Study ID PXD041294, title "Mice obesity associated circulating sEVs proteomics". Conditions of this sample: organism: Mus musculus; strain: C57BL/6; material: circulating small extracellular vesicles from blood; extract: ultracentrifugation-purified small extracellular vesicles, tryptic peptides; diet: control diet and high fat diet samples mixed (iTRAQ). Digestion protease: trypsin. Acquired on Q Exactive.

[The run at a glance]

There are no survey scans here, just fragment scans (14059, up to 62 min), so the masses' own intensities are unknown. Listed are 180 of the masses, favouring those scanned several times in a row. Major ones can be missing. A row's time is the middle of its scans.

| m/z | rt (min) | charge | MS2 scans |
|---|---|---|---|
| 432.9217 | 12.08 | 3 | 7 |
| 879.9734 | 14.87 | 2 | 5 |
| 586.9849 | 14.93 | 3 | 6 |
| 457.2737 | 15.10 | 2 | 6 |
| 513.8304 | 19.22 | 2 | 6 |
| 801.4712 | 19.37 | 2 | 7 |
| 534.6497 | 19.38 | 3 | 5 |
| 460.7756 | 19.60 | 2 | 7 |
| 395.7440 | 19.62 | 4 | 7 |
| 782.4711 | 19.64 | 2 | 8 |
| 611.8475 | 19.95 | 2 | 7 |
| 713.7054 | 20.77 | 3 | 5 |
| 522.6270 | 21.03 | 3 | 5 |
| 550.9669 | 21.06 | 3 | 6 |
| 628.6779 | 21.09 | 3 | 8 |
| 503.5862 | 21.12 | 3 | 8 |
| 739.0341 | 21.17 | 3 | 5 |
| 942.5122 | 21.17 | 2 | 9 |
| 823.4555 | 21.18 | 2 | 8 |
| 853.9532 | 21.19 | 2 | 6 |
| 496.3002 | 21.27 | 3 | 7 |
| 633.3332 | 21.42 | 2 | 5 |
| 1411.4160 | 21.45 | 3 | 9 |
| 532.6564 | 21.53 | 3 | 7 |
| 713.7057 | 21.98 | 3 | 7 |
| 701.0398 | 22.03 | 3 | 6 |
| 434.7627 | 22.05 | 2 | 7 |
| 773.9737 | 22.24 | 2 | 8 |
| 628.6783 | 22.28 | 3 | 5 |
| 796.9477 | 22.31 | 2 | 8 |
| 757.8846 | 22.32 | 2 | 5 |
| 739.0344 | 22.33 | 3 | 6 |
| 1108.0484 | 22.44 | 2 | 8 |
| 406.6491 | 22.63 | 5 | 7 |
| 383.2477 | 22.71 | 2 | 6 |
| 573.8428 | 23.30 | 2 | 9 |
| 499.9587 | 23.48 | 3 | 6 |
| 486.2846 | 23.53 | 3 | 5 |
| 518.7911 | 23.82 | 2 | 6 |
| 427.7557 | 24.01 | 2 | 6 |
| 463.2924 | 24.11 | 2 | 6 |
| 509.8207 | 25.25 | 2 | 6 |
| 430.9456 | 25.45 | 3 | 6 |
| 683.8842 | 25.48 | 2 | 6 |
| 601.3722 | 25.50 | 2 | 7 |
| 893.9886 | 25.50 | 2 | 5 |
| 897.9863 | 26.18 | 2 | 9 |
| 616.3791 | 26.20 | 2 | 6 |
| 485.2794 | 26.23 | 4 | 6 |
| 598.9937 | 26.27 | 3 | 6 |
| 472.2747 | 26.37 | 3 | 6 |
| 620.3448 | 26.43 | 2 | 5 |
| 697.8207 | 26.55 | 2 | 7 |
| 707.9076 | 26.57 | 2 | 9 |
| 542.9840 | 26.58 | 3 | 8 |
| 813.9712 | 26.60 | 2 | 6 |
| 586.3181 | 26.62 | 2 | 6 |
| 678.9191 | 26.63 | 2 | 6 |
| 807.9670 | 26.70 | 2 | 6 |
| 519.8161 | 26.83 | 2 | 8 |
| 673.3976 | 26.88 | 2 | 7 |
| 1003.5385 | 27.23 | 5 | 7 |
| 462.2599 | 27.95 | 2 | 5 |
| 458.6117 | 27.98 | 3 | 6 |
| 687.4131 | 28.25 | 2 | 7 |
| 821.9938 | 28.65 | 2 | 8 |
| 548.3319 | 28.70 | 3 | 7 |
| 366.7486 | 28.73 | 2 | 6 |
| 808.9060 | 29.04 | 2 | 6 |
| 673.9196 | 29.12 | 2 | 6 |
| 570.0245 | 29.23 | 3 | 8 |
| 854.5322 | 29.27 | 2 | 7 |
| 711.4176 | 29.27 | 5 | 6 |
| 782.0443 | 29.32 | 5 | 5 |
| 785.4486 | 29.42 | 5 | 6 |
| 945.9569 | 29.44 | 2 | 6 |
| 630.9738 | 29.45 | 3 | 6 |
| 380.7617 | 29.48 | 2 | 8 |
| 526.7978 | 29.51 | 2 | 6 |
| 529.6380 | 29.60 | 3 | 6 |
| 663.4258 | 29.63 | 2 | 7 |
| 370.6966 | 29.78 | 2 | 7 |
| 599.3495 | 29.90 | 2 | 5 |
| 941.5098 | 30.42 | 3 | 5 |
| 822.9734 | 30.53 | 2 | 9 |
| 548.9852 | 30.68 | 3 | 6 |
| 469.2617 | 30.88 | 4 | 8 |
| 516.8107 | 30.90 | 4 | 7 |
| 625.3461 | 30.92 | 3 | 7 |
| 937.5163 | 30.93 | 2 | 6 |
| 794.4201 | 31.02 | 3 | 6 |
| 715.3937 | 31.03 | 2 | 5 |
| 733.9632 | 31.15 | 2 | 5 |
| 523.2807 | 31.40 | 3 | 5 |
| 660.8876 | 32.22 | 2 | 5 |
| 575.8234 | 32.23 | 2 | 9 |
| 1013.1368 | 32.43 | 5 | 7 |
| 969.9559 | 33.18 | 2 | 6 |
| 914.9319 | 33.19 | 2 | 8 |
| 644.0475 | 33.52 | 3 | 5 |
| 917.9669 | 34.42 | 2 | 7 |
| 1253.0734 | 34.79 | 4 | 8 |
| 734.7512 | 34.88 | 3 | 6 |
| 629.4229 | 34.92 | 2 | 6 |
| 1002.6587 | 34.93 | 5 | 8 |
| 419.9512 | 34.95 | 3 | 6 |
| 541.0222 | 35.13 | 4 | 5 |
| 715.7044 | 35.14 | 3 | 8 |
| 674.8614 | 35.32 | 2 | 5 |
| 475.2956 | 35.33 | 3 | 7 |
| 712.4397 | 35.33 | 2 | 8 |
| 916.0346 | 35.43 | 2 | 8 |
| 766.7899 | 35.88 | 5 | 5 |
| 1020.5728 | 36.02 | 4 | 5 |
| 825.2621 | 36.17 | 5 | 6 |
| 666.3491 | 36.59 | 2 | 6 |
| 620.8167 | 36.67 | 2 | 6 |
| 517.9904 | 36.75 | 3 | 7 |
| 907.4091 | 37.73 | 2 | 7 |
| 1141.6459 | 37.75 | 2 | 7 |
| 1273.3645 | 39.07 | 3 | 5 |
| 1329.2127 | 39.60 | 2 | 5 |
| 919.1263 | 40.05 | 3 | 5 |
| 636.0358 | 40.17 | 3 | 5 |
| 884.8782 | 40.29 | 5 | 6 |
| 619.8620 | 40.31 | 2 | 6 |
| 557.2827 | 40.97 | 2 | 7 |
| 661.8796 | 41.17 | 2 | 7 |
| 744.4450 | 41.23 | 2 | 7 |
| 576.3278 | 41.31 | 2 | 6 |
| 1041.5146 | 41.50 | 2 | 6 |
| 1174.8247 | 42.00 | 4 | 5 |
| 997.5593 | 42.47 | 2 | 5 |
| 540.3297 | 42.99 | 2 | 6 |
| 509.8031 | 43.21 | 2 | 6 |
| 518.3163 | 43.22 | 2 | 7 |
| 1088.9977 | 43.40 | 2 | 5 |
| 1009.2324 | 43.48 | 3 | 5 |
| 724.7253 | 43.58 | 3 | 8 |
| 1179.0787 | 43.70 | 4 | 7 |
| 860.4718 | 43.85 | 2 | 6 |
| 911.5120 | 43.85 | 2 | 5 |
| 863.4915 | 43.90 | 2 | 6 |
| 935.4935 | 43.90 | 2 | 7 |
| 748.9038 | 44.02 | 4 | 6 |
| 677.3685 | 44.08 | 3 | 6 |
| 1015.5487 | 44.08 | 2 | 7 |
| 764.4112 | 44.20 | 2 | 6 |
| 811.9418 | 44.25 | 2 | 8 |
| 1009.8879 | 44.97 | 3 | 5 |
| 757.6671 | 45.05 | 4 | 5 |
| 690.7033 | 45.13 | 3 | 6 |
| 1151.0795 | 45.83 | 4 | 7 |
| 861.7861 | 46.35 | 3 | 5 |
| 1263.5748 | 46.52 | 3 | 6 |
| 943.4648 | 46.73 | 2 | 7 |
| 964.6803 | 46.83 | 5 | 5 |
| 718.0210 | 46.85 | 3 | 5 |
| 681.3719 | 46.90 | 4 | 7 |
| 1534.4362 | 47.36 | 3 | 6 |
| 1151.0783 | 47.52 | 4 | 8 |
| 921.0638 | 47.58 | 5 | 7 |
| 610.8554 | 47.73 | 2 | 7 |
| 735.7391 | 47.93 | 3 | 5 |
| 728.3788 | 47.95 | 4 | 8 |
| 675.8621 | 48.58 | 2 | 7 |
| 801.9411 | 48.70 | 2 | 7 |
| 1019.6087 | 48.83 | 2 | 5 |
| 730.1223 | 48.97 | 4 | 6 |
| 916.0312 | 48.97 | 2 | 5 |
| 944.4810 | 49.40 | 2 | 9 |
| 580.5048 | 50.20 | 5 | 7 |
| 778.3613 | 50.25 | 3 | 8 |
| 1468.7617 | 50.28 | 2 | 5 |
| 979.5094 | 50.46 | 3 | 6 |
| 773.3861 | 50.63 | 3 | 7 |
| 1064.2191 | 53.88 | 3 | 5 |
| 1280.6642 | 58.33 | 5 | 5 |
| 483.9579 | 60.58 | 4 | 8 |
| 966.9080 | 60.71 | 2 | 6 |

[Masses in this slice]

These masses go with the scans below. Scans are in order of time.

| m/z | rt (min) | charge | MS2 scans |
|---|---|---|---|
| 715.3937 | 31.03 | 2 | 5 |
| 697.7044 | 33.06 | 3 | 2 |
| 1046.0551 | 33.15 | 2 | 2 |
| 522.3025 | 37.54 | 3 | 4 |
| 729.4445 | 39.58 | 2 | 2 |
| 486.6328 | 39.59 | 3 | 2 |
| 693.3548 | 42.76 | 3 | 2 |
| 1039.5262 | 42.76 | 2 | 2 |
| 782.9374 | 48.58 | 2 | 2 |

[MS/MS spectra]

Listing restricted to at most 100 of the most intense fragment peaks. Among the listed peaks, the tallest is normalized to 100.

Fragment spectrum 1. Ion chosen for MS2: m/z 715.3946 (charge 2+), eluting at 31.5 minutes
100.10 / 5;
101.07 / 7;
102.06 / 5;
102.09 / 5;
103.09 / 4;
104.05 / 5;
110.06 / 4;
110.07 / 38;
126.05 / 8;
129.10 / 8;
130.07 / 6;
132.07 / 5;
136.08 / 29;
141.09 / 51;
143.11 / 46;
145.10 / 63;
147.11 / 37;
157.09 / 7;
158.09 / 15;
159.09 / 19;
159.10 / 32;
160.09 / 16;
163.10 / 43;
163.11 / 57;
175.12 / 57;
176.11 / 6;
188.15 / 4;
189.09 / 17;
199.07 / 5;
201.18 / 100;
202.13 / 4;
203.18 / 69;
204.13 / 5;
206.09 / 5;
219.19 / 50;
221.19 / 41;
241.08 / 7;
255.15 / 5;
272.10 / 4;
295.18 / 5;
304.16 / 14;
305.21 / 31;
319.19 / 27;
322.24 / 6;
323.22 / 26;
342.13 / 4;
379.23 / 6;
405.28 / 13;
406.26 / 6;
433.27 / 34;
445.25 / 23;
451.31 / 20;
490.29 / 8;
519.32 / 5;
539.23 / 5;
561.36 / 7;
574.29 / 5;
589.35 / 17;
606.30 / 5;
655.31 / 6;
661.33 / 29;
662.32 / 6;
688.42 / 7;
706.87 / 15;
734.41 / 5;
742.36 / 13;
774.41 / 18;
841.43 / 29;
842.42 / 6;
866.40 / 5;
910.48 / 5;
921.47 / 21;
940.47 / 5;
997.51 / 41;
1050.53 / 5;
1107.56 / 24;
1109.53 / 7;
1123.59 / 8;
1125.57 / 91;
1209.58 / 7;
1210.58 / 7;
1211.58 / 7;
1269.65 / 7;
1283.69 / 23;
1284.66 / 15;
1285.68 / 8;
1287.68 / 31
Top candidate: (itraq8)-QGVVSVMSYR - 0.99
Annotation: 175.12: y(1) | 655.31: y(5) | 742.36: y(6) | 841.43: y(7) | 940.47: y(8) | 997.51: y(9) | 433.27: b(1) | 490.29: b(2) | 589.35: b(3) | 688.42: b(4) | 158.09: y(1)-NH3 | 539.23: y(4)-NH3 | 405.28: a(1) | 561.36: a(3) | 706.87: precursor-NH3²⁺ | 101.07: imm Q | 104.05: imm M | 136.08: imm Y | 305.21: cleaved tag

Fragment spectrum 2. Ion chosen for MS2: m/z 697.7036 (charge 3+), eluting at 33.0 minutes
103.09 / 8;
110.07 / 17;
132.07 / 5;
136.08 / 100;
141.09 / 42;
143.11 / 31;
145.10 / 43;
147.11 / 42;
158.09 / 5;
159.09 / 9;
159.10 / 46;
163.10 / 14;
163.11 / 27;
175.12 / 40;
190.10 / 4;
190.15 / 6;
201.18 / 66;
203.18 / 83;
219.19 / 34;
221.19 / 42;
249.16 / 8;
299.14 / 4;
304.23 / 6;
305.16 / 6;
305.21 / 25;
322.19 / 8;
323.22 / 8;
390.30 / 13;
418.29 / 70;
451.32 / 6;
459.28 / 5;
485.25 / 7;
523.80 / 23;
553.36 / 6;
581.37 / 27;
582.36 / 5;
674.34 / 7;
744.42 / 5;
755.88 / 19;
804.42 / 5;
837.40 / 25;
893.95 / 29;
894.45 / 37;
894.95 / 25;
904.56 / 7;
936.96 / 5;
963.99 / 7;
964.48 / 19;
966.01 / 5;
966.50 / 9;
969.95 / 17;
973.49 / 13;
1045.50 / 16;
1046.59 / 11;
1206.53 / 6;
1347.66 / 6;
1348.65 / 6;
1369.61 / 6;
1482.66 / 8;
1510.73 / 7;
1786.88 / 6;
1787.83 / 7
Top candidate: (itraq8)-LYYGEDEK(itraq8)YFR - 0.99
Annotation: 175.12: y(1) | 322.19: y(2) | 485.25: y(3) | 459.28: y(4)²⁺ | 1046.59: y(5) | 523.80: y(5)²⁺ | 1347.66: y(8) | 674.34: y(8)²⁺ | 1510.73: y(9) | 755.88: y(9)²⁺ | 837.40: y(10)²⁺ | 418.29: b(1) | 581.37: b(2) | 744.42: b(3) | 1045.50: b(6) | 158.09: y(1)-NH3 | 305.16: y(2)-NH3 | 390.30: a(1) | 553.36: a(2) | 136.08: imm Y | 1348.65: y(8) isotope

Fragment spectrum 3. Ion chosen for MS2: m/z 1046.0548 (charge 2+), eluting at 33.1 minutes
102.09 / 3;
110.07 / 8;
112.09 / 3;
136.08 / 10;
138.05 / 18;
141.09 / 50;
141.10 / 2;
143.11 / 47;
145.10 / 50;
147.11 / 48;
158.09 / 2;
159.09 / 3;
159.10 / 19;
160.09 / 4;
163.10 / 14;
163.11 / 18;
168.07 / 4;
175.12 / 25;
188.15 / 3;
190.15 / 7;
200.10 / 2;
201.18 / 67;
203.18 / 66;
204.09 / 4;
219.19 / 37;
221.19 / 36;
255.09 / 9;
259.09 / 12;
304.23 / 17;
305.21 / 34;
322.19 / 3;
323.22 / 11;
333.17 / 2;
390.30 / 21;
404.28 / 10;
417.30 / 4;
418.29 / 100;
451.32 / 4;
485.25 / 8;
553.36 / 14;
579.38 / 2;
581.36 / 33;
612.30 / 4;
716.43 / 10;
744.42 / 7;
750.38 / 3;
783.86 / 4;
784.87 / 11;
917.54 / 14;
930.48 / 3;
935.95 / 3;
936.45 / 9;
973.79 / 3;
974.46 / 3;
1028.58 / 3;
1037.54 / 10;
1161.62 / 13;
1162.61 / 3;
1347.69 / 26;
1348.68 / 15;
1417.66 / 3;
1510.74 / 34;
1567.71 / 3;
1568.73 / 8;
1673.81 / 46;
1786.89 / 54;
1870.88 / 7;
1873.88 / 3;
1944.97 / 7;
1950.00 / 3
Same neutral mass as scan 2, at another charge and at about the same time. Shared peaks include scan 2's b(1), b(2), b(3), y(1), y(2), y(3) and y(9).
Top candidate: (itraq8)-LYYGEDEK(itraq8)YFR - 0.99
Annotation: 175.12: y(1) | 322.19: y(2) | 485.25: y(3) | 917.54: y(4) | 1161.62: y(6) | 1347.69: y(8) | 1510.74: y(9) | 1673.81: y(10) | 418.29: b(1) | 581.36: b(2) | 744.42: b(3) | 930.48: b(5) | 158.09: y(1)-NH3 | 1028.58: y(5)-H2O | 390.30: a(1) | 553.36: a(2) | 716.43: a(3) | 1037.54: precursor-NH3²⁺ | 112.09: imm R-NH3 | 136.08: imm Y

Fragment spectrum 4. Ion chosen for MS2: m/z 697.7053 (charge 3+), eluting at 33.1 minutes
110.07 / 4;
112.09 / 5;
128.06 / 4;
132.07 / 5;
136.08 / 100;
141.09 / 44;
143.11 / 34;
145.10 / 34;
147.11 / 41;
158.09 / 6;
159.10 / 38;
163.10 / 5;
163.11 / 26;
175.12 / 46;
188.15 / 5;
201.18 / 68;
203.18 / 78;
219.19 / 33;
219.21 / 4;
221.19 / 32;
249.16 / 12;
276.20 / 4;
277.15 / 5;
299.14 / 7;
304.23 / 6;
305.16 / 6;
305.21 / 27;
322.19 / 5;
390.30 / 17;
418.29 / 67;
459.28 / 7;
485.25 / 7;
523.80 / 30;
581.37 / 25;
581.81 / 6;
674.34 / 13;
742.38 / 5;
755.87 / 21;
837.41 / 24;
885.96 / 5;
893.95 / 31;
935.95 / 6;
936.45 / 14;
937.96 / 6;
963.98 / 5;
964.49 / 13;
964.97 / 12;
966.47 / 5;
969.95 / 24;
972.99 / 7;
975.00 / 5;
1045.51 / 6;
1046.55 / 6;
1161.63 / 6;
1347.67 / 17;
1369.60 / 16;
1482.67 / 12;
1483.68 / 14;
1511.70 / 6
The same neutral mass as scan 3, in a different charge state and at about the same time. Shared peaks include scan 3's b(1), b(2), y(1), y(2), y(3), y(6) and y(8).
Top candidate: (itraq8)-LYYGEDEK(itraq8)YFR - 0.99
Annotation: 175.12: y(1) | 322.19: y(2) | 485.25: y(3) | 459.28: y(4)²⁺ | 523.80: y(5)²⁺ | 1161.63: y(6) | 1347.67: y(8) | 674.34: y(8)²⁺ | 755.87: y(9)²⁺ | 837.41: y(10)²⁺ | 418.29: b(1) | 581.37: b(2) | 1045.51: b(6) | 158.09: y(1)-NH3 | 305.16: y(2)-NH3 | 390.30: a(1) | 112.09: imm R-NH3 | 136.08: imm Y | 305.21: cleaved tag

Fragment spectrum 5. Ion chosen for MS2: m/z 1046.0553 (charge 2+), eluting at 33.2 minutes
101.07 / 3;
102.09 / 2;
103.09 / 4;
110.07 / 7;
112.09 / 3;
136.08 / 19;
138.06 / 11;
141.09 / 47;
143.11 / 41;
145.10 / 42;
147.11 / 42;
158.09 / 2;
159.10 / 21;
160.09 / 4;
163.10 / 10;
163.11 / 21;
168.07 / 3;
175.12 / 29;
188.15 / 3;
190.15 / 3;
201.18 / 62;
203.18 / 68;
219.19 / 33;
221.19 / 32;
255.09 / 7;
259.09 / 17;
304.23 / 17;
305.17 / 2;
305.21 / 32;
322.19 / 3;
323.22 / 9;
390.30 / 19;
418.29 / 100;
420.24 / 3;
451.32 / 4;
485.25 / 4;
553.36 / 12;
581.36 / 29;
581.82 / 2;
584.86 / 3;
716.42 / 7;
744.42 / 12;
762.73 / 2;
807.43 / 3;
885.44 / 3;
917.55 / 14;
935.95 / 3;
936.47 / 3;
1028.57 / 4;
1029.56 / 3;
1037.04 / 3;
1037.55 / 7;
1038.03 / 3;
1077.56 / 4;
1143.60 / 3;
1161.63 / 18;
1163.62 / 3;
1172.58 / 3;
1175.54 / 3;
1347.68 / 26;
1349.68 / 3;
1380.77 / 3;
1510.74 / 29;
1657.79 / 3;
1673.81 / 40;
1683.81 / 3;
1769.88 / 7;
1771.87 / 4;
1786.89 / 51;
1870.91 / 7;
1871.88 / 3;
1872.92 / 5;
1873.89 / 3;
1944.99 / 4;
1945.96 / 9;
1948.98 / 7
Same precursor as scan 3 and at about the same time. The peaks in common include that scan's y(1), y(2), y(3), y(4), y(6), y(8), y(9) and y(10).
Top candidate: (itraq8)-LYYGEDEK(itraq8)YFR - 0.99
Annotation: 175.12: y(1) | 322.19: y(2) | 485.25: y(3) | 917.55: y(4) | 1161.63: y(6) | 1347.68: y(8) | 1510.74: y(9) | 1673.81: y(10) | 418.29: b(1) | 581.36: b(2) | 744.42: b(3) | 158.09: y(1)-NH3 | 1029.56: y(5)-NH3 | 1143.60: y(6)-H2O | 390.30: a(1) | 553.36: a(2) | 716.42: a(3) | 1037.04: precursor-H2O²⁺ | 1037.55: precursor-NH3²⁺ | 112.09: imm R-NH3 | 136.08: imm Y

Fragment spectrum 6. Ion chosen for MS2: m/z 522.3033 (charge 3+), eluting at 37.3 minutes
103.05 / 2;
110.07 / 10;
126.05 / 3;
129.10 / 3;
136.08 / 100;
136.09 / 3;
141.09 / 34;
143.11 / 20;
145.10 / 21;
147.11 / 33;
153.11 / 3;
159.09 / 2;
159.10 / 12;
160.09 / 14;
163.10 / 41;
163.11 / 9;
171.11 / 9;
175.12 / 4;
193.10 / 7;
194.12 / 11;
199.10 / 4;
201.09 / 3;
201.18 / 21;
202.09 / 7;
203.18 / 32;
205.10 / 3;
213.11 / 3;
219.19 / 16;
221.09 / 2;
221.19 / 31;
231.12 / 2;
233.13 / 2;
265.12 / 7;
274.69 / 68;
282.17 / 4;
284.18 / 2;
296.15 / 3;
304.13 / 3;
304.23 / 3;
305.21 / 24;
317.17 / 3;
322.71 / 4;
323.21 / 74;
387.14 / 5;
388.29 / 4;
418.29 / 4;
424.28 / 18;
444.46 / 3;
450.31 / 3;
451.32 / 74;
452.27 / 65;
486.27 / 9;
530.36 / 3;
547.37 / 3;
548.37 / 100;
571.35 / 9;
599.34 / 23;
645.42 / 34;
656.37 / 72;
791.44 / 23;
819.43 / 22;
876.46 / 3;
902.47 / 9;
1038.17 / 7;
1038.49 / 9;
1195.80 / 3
Top candidate: (itraq8)-FFGYTPPK(itraq8) - 0.99
Annotation: 451.32: y(1) | 548.37: y(2) | 274.69: y(2)²⁺ | 645.42: y(3) | 323.21: y(3)²⁺ | 452.27: b(1) | 599.34: b(2) | 656.37: b(3) | 819.43: b(4) | 530.36: y(2)-H2O | 902.47: b(5)-H2O | 424.28: a(1) | 571.35: a(2) | 791.44: a(4) | 193.10: int. GY-CO | 205.10: int. FG | 221.09: int. GY | 265.12: int. YT | 136.08: imm Y | 305.21: cleaved tag

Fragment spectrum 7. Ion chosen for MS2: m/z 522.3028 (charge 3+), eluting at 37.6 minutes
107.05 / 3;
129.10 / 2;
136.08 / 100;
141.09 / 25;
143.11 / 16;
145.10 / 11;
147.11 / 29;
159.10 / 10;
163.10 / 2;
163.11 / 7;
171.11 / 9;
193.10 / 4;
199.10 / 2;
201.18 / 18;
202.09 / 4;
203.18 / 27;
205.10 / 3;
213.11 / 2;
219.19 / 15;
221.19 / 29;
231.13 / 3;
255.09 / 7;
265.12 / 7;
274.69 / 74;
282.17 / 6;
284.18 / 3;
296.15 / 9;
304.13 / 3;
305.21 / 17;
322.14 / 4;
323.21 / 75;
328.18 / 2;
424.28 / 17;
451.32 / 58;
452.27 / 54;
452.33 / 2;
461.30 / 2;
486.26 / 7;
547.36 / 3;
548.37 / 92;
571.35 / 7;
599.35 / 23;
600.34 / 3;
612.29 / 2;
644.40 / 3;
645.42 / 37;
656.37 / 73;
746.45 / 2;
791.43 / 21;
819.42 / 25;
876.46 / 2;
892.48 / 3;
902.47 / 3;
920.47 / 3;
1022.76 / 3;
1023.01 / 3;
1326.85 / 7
The same precursor as scan 6 and at about the same time. Shared peaks include that scan's b(2), b(3), b(4), y(1), y(2), y(2)²⁺, y(3) and y(3)²⁺.
Top candidate: (itraq8)-FFGYTPPK(itraq8) - 0.99
Annotation: 451.32: y(1) | 548.37: y(2) | 274.69: y(2)²⁺ | 645.42: y(3) | 323.21: y(3)²⁺ | 452.27: b(1) | 599.35: b(2) | 656.37: b(3) | 819.42: b(4) | 920.47: b(5) | 902.47: b(5)-H2O | 424.28: a(1) | 571.35: a(2) | 791.43: a(4) | 892.48: a(5) | 205.10: int. FG | 265.12: int. YT | 304.13: int. GYT-H2O | 322.14: int. GYT | 136.08: imm Y | 305.21: cleaved tag

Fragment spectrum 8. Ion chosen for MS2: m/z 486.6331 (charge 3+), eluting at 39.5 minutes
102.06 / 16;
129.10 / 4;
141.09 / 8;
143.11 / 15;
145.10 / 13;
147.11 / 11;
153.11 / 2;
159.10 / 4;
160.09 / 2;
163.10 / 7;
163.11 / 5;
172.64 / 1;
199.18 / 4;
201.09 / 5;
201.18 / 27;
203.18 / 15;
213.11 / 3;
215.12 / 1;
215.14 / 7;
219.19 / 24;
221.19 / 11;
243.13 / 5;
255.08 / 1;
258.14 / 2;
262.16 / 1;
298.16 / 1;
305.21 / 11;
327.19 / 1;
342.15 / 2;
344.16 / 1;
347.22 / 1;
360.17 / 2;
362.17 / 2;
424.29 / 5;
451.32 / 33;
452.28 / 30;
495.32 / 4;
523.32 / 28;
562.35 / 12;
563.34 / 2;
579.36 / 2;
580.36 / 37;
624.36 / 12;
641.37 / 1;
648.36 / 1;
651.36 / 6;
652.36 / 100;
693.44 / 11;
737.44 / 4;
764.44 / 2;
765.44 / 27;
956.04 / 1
Top candidate: (itraq8)-FAEIIEK(itraq8) - 0.99
Annotation: 451.32: y(1) | 580.36: y(2) | 693.44: y(3) | 347.22: y(3)²⁺ | 452.28: b(1) | 523.32: b(2) | 652.36: b(3) | 765.44: b(4) | 562.35: y(2)-H2O | 424.29: a(1) | 495.32: a(2) | 624.36: a(3) | 737.44: a(4) | 201.09: int. AE | 215.14: int. EI-CO | 243.13: int. EI | 102.06: imm E | 305.21: cleaved tag

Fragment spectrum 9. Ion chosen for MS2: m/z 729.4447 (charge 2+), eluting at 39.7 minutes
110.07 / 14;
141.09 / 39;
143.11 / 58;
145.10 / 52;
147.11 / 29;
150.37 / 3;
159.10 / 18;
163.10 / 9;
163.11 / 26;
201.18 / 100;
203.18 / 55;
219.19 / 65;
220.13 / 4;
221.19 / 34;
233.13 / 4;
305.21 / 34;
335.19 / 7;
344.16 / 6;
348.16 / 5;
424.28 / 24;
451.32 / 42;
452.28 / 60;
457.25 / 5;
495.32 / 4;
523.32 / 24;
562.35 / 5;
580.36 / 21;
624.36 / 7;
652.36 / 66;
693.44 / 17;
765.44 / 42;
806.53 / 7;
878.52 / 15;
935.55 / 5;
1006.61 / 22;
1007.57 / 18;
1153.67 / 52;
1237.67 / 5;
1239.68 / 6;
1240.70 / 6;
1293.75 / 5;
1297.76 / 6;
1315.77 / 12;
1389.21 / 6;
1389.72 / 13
The same neutral mass as scan 8, in a different charge state and at about the same time. Recurring here: that scan's b(1), b(2), b(3), b(4), y(1), y(2) and y(3).
Top candidate: (itraq8)-FAEIIEK(itraq8) - 0.99
Annotation: 451.32: y(1) | 580.36: y(2) | 693.44: y(3) | 806.53: y(4) | 1006.61: y(6) | 452.28: b(1) | 523.32: b(2) | 652.36: b(3) | 765.44: b(4) | 878.52: b(5) | 1007.57: b(6) | 562.35: y(2)-H2O | 424.28: a(1) | 495.32: a(2) | 624.36: a(3) | 305.21: cleaved tag

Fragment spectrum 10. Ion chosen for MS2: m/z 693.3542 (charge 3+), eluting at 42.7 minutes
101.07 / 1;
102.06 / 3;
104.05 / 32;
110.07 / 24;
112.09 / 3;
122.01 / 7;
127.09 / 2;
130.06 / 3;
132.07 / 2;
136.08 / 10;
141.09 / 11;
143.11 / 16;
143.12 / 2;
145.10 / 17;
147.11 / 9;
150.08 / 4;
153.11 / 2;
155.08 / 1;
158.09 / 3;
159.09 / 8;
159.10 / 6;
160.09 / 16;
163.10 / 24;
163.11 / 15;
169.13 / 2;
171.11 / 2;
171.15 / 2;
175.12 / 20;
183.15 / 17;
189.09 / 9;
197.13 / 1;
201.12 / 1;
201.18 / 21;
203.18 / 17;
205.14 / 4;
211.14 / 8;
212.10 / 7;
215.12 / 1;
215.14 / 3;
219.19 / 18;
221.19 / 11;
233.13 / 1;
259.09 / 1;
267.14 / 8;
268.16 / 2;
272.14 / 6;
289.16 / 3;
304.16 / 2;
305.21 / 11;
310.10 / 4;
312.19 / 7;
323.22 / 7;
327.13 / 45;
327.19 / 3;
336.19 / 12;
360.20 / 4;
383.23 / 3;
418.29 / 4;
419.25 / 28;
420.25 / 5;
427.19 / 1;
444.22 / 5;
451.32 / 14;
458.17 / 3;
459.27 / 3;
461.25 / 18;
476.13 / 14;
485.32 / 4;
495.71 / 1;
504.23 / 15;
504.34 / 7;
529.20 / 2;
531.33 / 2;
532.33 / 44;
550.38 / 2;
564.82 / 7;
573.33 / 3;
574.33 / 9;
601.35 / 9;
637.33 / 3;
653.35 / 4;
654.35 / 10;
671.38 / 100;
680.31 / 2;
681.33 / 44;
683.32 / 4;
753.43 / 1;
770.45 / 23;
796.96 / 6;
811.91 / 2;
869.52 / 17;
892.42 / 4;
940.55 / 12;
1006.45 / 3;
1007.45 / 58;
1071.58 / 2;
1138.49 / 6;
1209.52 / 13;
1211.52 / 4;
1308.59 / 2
Top candidate: [+304.2054]-NIC[+45.9877]PNDMAVVPITANR - 0.90
Annotation: 175.12: y(1) | 289.16: y(2) | 360.20: y(3) | 461.25: y(4) | 574.33: y(5) | 671.38: y(6) | 336.19: y(6)²⁺ | 770.45: y(7) | 869.52: y(8) | 940.55: y(9) | 1071.58: y(10) | 419.25: b(1) | 532.33: b(2) | 681.33: b(3) | 892.42: b(5) | 1007.45: b(6) | 1138.49: b(7) | 1209.52: b(8) | 1308.59: b(9) | 158.09: y(1)-NH3 | 272.14: y(2)-NH3 | 444.22: y(4)-NH3 | 654.35: y(6)-NH3 | 327.19: y(6)-H2O²⁺ | 753.43: y(7)-NH3 | 504.34: a(2) | 143.12: int. AV-CO | 169.13: int. VP-CO | 171.11: int. AV | 183.15: int. PI-CO | 197.13: int. VP | 211.14: int. PI | 212.10: int. PN | 215.14: int. IT | 312.19: int. PIT | 327.13: int. PND | 383.23: int. PITA | 458.17: int. PNDM | 476.13: int. C[+45.9877]PND | 529.20: int. PNDMA | 104.05: imm M | 112.09: imm R-NH3 | 305.21: cleaved tag

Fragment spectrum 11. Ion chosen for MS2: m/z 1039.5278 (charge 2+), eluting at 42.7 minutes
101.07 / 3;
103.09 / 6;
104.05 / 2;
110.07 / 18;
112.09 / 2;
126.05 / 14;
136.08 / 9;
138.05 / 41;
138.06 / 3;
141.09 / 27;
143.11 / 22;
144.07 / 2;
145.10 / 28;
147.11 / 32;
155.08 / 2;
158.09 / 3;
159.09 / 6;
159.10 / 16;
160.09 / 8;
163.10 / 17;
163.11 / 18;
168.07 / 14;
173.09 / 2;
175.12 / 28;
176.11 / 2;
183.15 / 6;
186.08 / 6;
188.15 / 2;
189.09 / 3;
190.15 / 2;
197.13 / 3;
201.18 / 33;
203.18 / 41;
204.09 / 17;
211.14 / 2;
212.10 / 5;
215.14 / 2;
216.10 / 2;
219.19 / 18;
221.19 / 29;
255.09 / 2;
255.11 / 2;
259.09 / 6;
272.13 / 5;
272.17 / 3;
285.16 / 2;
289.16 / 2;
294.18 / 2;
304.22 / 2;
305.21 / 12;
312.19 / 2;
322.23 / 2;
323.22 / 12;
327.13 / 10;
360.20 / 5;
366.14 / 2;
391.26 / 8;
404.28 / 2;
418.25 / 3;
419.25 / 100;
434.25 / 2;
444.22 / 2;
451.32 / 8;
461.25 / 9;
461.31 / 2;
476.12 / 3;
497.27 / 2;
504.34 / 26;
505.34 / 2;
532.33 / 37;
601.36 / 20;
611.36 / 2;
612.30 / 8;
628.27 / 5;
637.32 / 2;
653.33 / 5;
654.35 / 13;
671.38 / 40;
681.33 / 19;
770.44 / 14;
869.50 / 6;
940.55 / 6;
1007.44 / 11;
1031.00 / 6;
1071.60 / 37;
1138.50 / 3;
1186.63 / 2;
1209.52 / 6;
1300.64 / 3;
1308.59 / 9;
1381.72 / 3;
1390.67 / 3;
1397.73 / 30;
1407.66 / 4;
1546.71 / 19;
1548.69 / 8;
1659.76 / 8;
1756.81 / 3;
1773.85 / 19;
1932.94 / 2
The same neutral mass as scan 10, in a different charge state and at about the same time. Shared peaks include scan 10's y(1), y(2), y(3), y(4), y(6), y(7), y(9) and y(10).
Top candidate: [+304.2054]-NIC[+45.9877]PNDMAVVPITANR - 0.90
Annotation: 175.12: y(1) | 289.16: y(2) | 360.20: y(3) | 461.25: y(4) | 671.38: y(6) | 770.44: y(7) | 940.55: y(9) | 1071.60: y(10) | 1186.63: y(11) | 1397.73: y(13) | 1546.71: y(14) | 419.25: b(1) | 532.33: b(2) | 681.33: b(3) | 1007.44: b(6) | 1138.50: b(7) | 1209.52: b(8) | 1308.59: b(9) | 1407.66: b(10) | 158.09: y(1)-NH3 | 272.13: y(2)-NH3 | 444.22: y(4)-NH3 | 654.35: y(6)-NH3 | 1390.67: b(10)-NH3 | 391.26: a(1) | 504.34: a(2) | 1031.00: precursor-NH3²⁺ | 155.08: int. TA-H2O | 173.09: int. TA | 183.15: int. PI-CO | 197.13: int. VP | 211.14: int. PI | 212.10: int. PN | 215.14: int. IT | 294.18: int. PIT-H2O | 312.19: int. PIT | 327.13: int. PND | 476.12: int. C[+45.9877]PND | 497.27: int. PITAN | 628.27: int. PNDMAV | 104.05: imm M | 112.09: imm R-NH3

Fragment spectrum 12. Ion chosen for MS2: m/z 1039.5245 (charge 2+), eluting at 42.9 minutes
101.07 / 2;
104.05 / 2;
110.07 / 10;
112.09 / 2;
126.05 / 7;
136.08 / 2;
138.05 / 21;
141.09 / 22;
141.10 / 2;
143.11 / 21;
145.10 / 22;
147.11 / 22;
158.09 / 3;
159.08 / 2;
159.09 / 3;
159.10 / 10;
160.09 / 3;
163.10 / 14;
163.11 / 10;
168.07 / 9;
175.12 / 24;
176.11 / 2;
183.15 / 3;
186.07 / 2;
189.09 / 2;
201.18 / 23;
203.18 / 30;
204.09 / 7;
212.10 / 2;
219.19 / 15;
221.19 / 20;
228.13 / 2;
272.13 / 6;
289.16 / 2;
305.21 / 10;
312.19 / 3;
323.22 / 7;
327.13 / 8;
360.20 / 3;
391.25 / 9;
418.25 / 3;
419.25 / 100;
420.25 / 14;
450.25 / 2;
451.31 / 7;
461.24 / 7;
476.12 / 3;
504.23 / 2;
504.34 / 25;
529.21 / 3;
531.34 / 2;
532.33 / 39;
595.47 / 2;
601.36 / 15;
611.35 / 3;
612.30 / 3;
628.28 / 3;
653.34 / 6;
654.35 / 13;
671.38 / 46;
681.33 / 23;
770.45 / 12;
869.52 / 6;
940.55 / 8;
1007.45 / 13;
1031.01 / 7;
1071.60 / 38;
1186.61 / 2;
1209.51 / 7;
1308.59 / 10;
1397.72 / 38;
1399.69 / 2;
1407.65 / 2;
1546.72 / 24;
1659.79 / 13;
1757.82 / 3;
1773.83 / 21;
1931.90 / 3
The same neutral mass as scan 10, in a different charge state and at about the same time. The peaks in common include that scan's y(2), y(3), y(4), y(6), y(7), y(8), y(9) and y(10).
Top candidate: [+304.2054]-NIC[+45.9877]PNDMAVVPITANR - 0.90
Annotation: 175.12: y(1) | 289.16: y(2) | 360.20: y(3) | 461.24: y(4) | 671.38: y(6) | 770.45: y(7) | 869.52: y(8) | 940.55: y(9) | 1071.60: y(10) | 1186.61: y(11) | 1397.72: y(13) | 1546.72: y(14) | 1659.79: y(15) | 419.25: b(1) | 532.33: b(2) | 681.33: b(3) | 1007.45: b(6) | 1209.51: b(8) | 1308.59: b(9) | 1407.65: b(10) | 158.09: y(1)-NH3 | 272.13: y(2)-NH3 | 654.35: y(6)-NH3 | 391.25: a(1) | 504.34: a(2) | 653.34: a(3) | 1031.01: precursor-NH3²⁺ | 212.10: int. PN | 312.19: int. PIT | 327.13: int. PND | 476.12: int. C[+45.9877]PND | 529.21: int. PNDMA | 628.28: int. PNDMAV | 104.05: imm M | 112.09: imm R-NH3

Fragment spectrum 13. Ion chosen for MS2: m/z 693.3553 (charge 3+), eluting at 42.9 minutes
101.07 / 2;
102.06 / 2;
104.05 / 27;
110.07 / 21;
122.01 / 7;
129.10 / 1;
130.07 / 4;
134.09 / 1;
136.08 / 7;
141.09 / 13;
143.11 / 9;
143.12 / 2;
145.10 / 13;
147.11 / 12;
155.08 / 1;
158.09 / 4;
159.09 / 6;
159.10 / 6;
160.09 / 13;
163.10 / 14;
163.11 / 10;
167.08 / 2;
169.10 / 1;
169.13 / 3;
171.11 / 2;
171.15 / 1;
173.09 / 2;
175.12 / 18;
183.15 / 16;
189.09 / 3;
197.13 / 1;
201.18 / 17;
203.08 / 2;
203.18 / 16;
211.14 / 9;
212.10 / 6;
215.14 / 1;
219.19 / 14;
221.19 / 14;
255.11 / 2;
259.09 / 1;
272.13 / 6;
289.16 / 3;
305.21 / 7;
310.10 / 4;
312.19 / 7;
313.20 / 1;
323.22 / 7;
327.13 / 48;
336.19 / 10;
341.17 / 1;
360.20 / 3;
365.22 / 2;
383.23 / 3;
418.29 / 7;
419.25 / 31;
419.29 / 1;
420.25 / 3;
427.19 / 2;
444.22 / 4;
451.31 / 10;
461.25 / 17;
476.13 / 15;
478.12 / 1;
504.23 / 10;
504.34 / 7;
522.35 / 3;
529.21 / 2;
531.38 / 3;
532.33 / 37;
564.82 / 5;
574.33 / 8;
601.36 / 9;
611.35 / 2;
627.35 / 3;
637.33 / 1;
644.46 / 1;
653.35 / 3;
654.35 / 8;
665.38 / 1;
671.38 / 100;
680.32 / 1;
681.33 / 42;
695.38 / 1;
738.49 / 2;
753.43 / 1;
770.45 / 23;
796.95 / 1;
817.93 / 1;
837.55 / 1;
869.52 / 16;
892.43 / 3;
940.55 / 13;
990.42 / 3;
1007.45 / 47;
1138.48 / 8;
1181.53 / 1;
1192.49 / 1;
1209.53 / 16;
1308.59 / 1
The same neutral mass as scan 11, at another charge and at about the same time. Recurring here: scan 11's b(9), y(1), y(2), y(3), y(4), y(6), y(7) and y(9).
Top candidate: [+304.2054]-NIC[+45.9877]PNDMAVVPITANR - 0.90
Annotation: 175.12: y(1) | 289.16: y(2) | 360.20: y(3) | 461.25: y(4) | 574.33: y(5) | 671.38: y(6) | 336.19: y(6)²⁺ | 770.45: y(7) | 869.52: y(8) | 940.55: y(9) | 419.25: b(1) | 532.33: b(2) | 681.33: b(3) | 892.43: b(5) | 1007.45: b(6) | 1138.48: b(7) | 1209.53: b(8) | 1308.59: b(9) | 158.09: y(1)-NH3 | 272.13: y(2)-NH3 | 444.22: y(4)-NH3 | 654.35: y(6)-NH3 | 753.43: y(7)-NH3 | 990.42: b(6)-NH3 | 1192.49: b(8)-NH3 | 504.34: a(2) | 653.35: a(3) | 1181.53: a(8) | 143.12: int. AV-CO | 155.08: int. TA-H2O | 169.13: int. VP-CO | 171.11: int. AV | 173.09: int. TA | 183.15: int. PI-CO | 197.13: int. VP | 203.08: int. MA | 211.14: int. PI | 212.10: int. PN | 215.14: int. IT | 312.19: int. PIT | 327.13: int. PND | 383.23: int. PITA | 476.13: int. C[+45.9877]PND | 529.21: int. PNDMA | 104.05: imm M | 305.21: cleaved tag

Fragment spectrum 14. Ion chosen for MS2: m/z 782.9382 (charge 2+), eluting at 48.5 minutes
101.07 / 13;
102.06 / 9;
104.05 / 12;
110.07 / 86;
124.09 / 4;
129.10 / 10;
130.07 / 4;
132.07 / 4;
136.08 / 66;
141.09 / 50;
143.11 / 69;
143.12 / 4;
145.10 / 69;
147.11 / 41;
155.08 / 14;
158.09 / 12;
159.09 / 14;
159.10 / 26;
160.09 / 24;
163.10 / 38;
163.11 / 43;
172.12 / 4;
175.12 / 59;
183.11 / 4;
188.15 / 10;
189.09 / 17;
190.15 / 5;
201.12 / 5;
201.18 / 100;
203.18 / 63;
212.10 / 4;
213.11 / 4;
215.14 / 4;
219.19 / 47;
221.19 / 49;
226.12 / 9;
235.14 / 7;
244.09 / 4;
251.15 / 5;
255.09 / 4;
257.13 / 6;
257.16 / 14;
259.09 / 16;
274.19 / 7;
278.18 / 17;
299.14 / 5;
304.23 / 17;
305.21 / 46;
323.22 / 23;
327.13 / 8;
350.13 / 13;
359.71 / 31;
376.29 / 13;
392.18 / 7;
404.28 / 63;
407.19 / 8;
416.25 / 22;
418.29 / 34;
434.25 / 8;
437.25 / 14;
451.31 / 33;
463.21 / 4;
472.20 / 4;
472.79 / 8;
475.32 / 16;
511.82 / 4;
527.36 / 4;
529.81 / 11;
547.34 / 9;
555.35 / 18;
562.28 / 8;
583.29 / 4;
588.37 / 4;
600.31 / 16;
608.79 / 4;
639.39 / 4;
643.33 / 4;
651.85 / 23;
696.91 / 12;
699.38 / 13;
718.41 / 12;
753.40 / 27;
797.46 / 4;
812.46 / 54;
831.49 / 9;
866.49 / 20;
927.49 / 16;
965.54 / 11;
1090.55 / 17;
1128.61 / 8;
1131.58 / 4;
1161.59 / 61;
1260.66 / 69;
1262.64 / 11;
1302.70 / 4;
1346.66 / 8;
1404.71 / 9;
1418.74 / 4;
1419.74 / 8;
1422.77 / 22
Top candidate: (itraq8)-VAYDLVYYVR - 0.99
Annotation: 175.12: y(1) | 274.19: y(2) | 437.25: y(3) | 600.31: y(4) | 699.38: y(5) | 812.46: y(6) | 927.49: y(7) | 1090.55: y(8) | 1161.59: y(9) | 404.28: b(1) | 475.32: b(2) | 753.40: b(4) | 866.49: b(5) | 965.54: b(6) | 1128.61: b(7) | 158.09: y(1)-NH3 | 257.16: y(2)-NH3 | 583.29: y(4)-NH3 | 376.29: a(1) | 350.13: int. AYD | 392.18: int. YDL | 463.21: int. AYDL | 136.08: imm Y | 305.21: cleaved tag

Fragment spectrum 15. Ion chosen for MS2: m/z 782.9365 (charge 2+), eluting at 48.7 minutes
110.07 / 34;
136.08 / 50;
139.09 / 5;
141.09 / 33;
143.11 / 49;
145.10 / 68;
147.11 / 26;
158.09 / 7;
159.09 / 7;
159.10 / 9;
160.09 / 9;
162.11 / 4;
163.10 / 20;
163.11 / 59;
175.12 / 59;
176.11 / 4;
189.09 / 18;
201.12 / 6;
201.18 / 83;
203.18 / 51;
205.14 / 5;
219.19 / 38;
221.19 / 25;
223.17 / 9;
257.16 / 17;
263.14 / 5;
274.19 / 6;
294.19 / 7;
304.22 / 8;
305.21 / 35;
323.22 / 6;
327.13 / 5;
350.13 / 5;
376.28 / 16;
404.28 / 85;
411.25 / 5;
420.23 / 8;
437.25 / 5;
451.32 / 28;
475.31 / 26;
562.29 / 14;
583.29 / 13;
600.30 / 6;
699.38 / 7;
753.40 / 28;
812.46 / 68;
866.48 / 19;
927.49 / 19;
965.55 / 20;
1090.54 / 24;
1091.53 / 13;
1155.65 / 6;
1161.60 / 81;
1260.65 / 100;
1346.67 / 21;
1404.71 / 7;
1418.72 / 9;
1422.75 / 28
Same precursor as scan 14 and at about the same time. Shared peaks include scan 14's y(2), y(3), y(4), y(5), y(6), y(7), y(8) and y(9).
Top candidate: (itraq8)-VAYDLVYYVR - 0.99
Annotation: 175.12: y(1) | 274.19: y(2) | 437.25: y(3) | 600.30: y(4) | 699.38: y(5) | 812.46: y(6) | 927.49: y(7) | 1090.54: y(8) | 1161.60: y(9) | 404.28: b(1) | 475.31: b(2) | 753.40: b(4) | 866.48: b(5) | 965.55: b(6) | 158.09: y(1)-NH3 | 257.16: y(2)-NH3 | 420.23: y(3)-NH3 | 583.29: y(4)-NH3 | 376.28: a(1) | 350.13: int. AYD | 136.08: imm Y | 305.21: cleaved tag

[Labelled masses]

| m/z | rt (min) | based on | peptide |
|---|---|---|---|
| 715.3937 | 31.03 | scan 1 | (itraq8)-QGVVSVMSYR |
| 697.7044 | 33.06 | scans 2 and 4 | (itraq8)-LYYGEDEK(itraq8)YFR |
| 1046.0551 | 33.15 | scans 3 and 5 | (itraq8)-LYYGEDEK(itraq8)YFR |
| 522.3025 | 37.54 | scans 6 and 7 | (itraq8)-FFGYTPPK(itraq8) |
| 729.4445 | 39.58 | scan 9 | (itraq8)-FAEIIEK(itraq8) |
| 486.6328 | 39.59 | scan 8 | (itraq8)-FAEIIEK(itraq8) |
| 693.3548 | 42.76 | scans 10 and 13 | [+304.2054]-NIC[+45.9877]PNDMAVVPITANR |
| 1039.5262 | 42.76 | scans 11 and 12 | [+304.2054]-NIC[+45.9877]PNDMAVVPITANR |
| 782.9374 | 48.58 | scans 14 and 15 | (itraq8)-VAYDLVYYVR |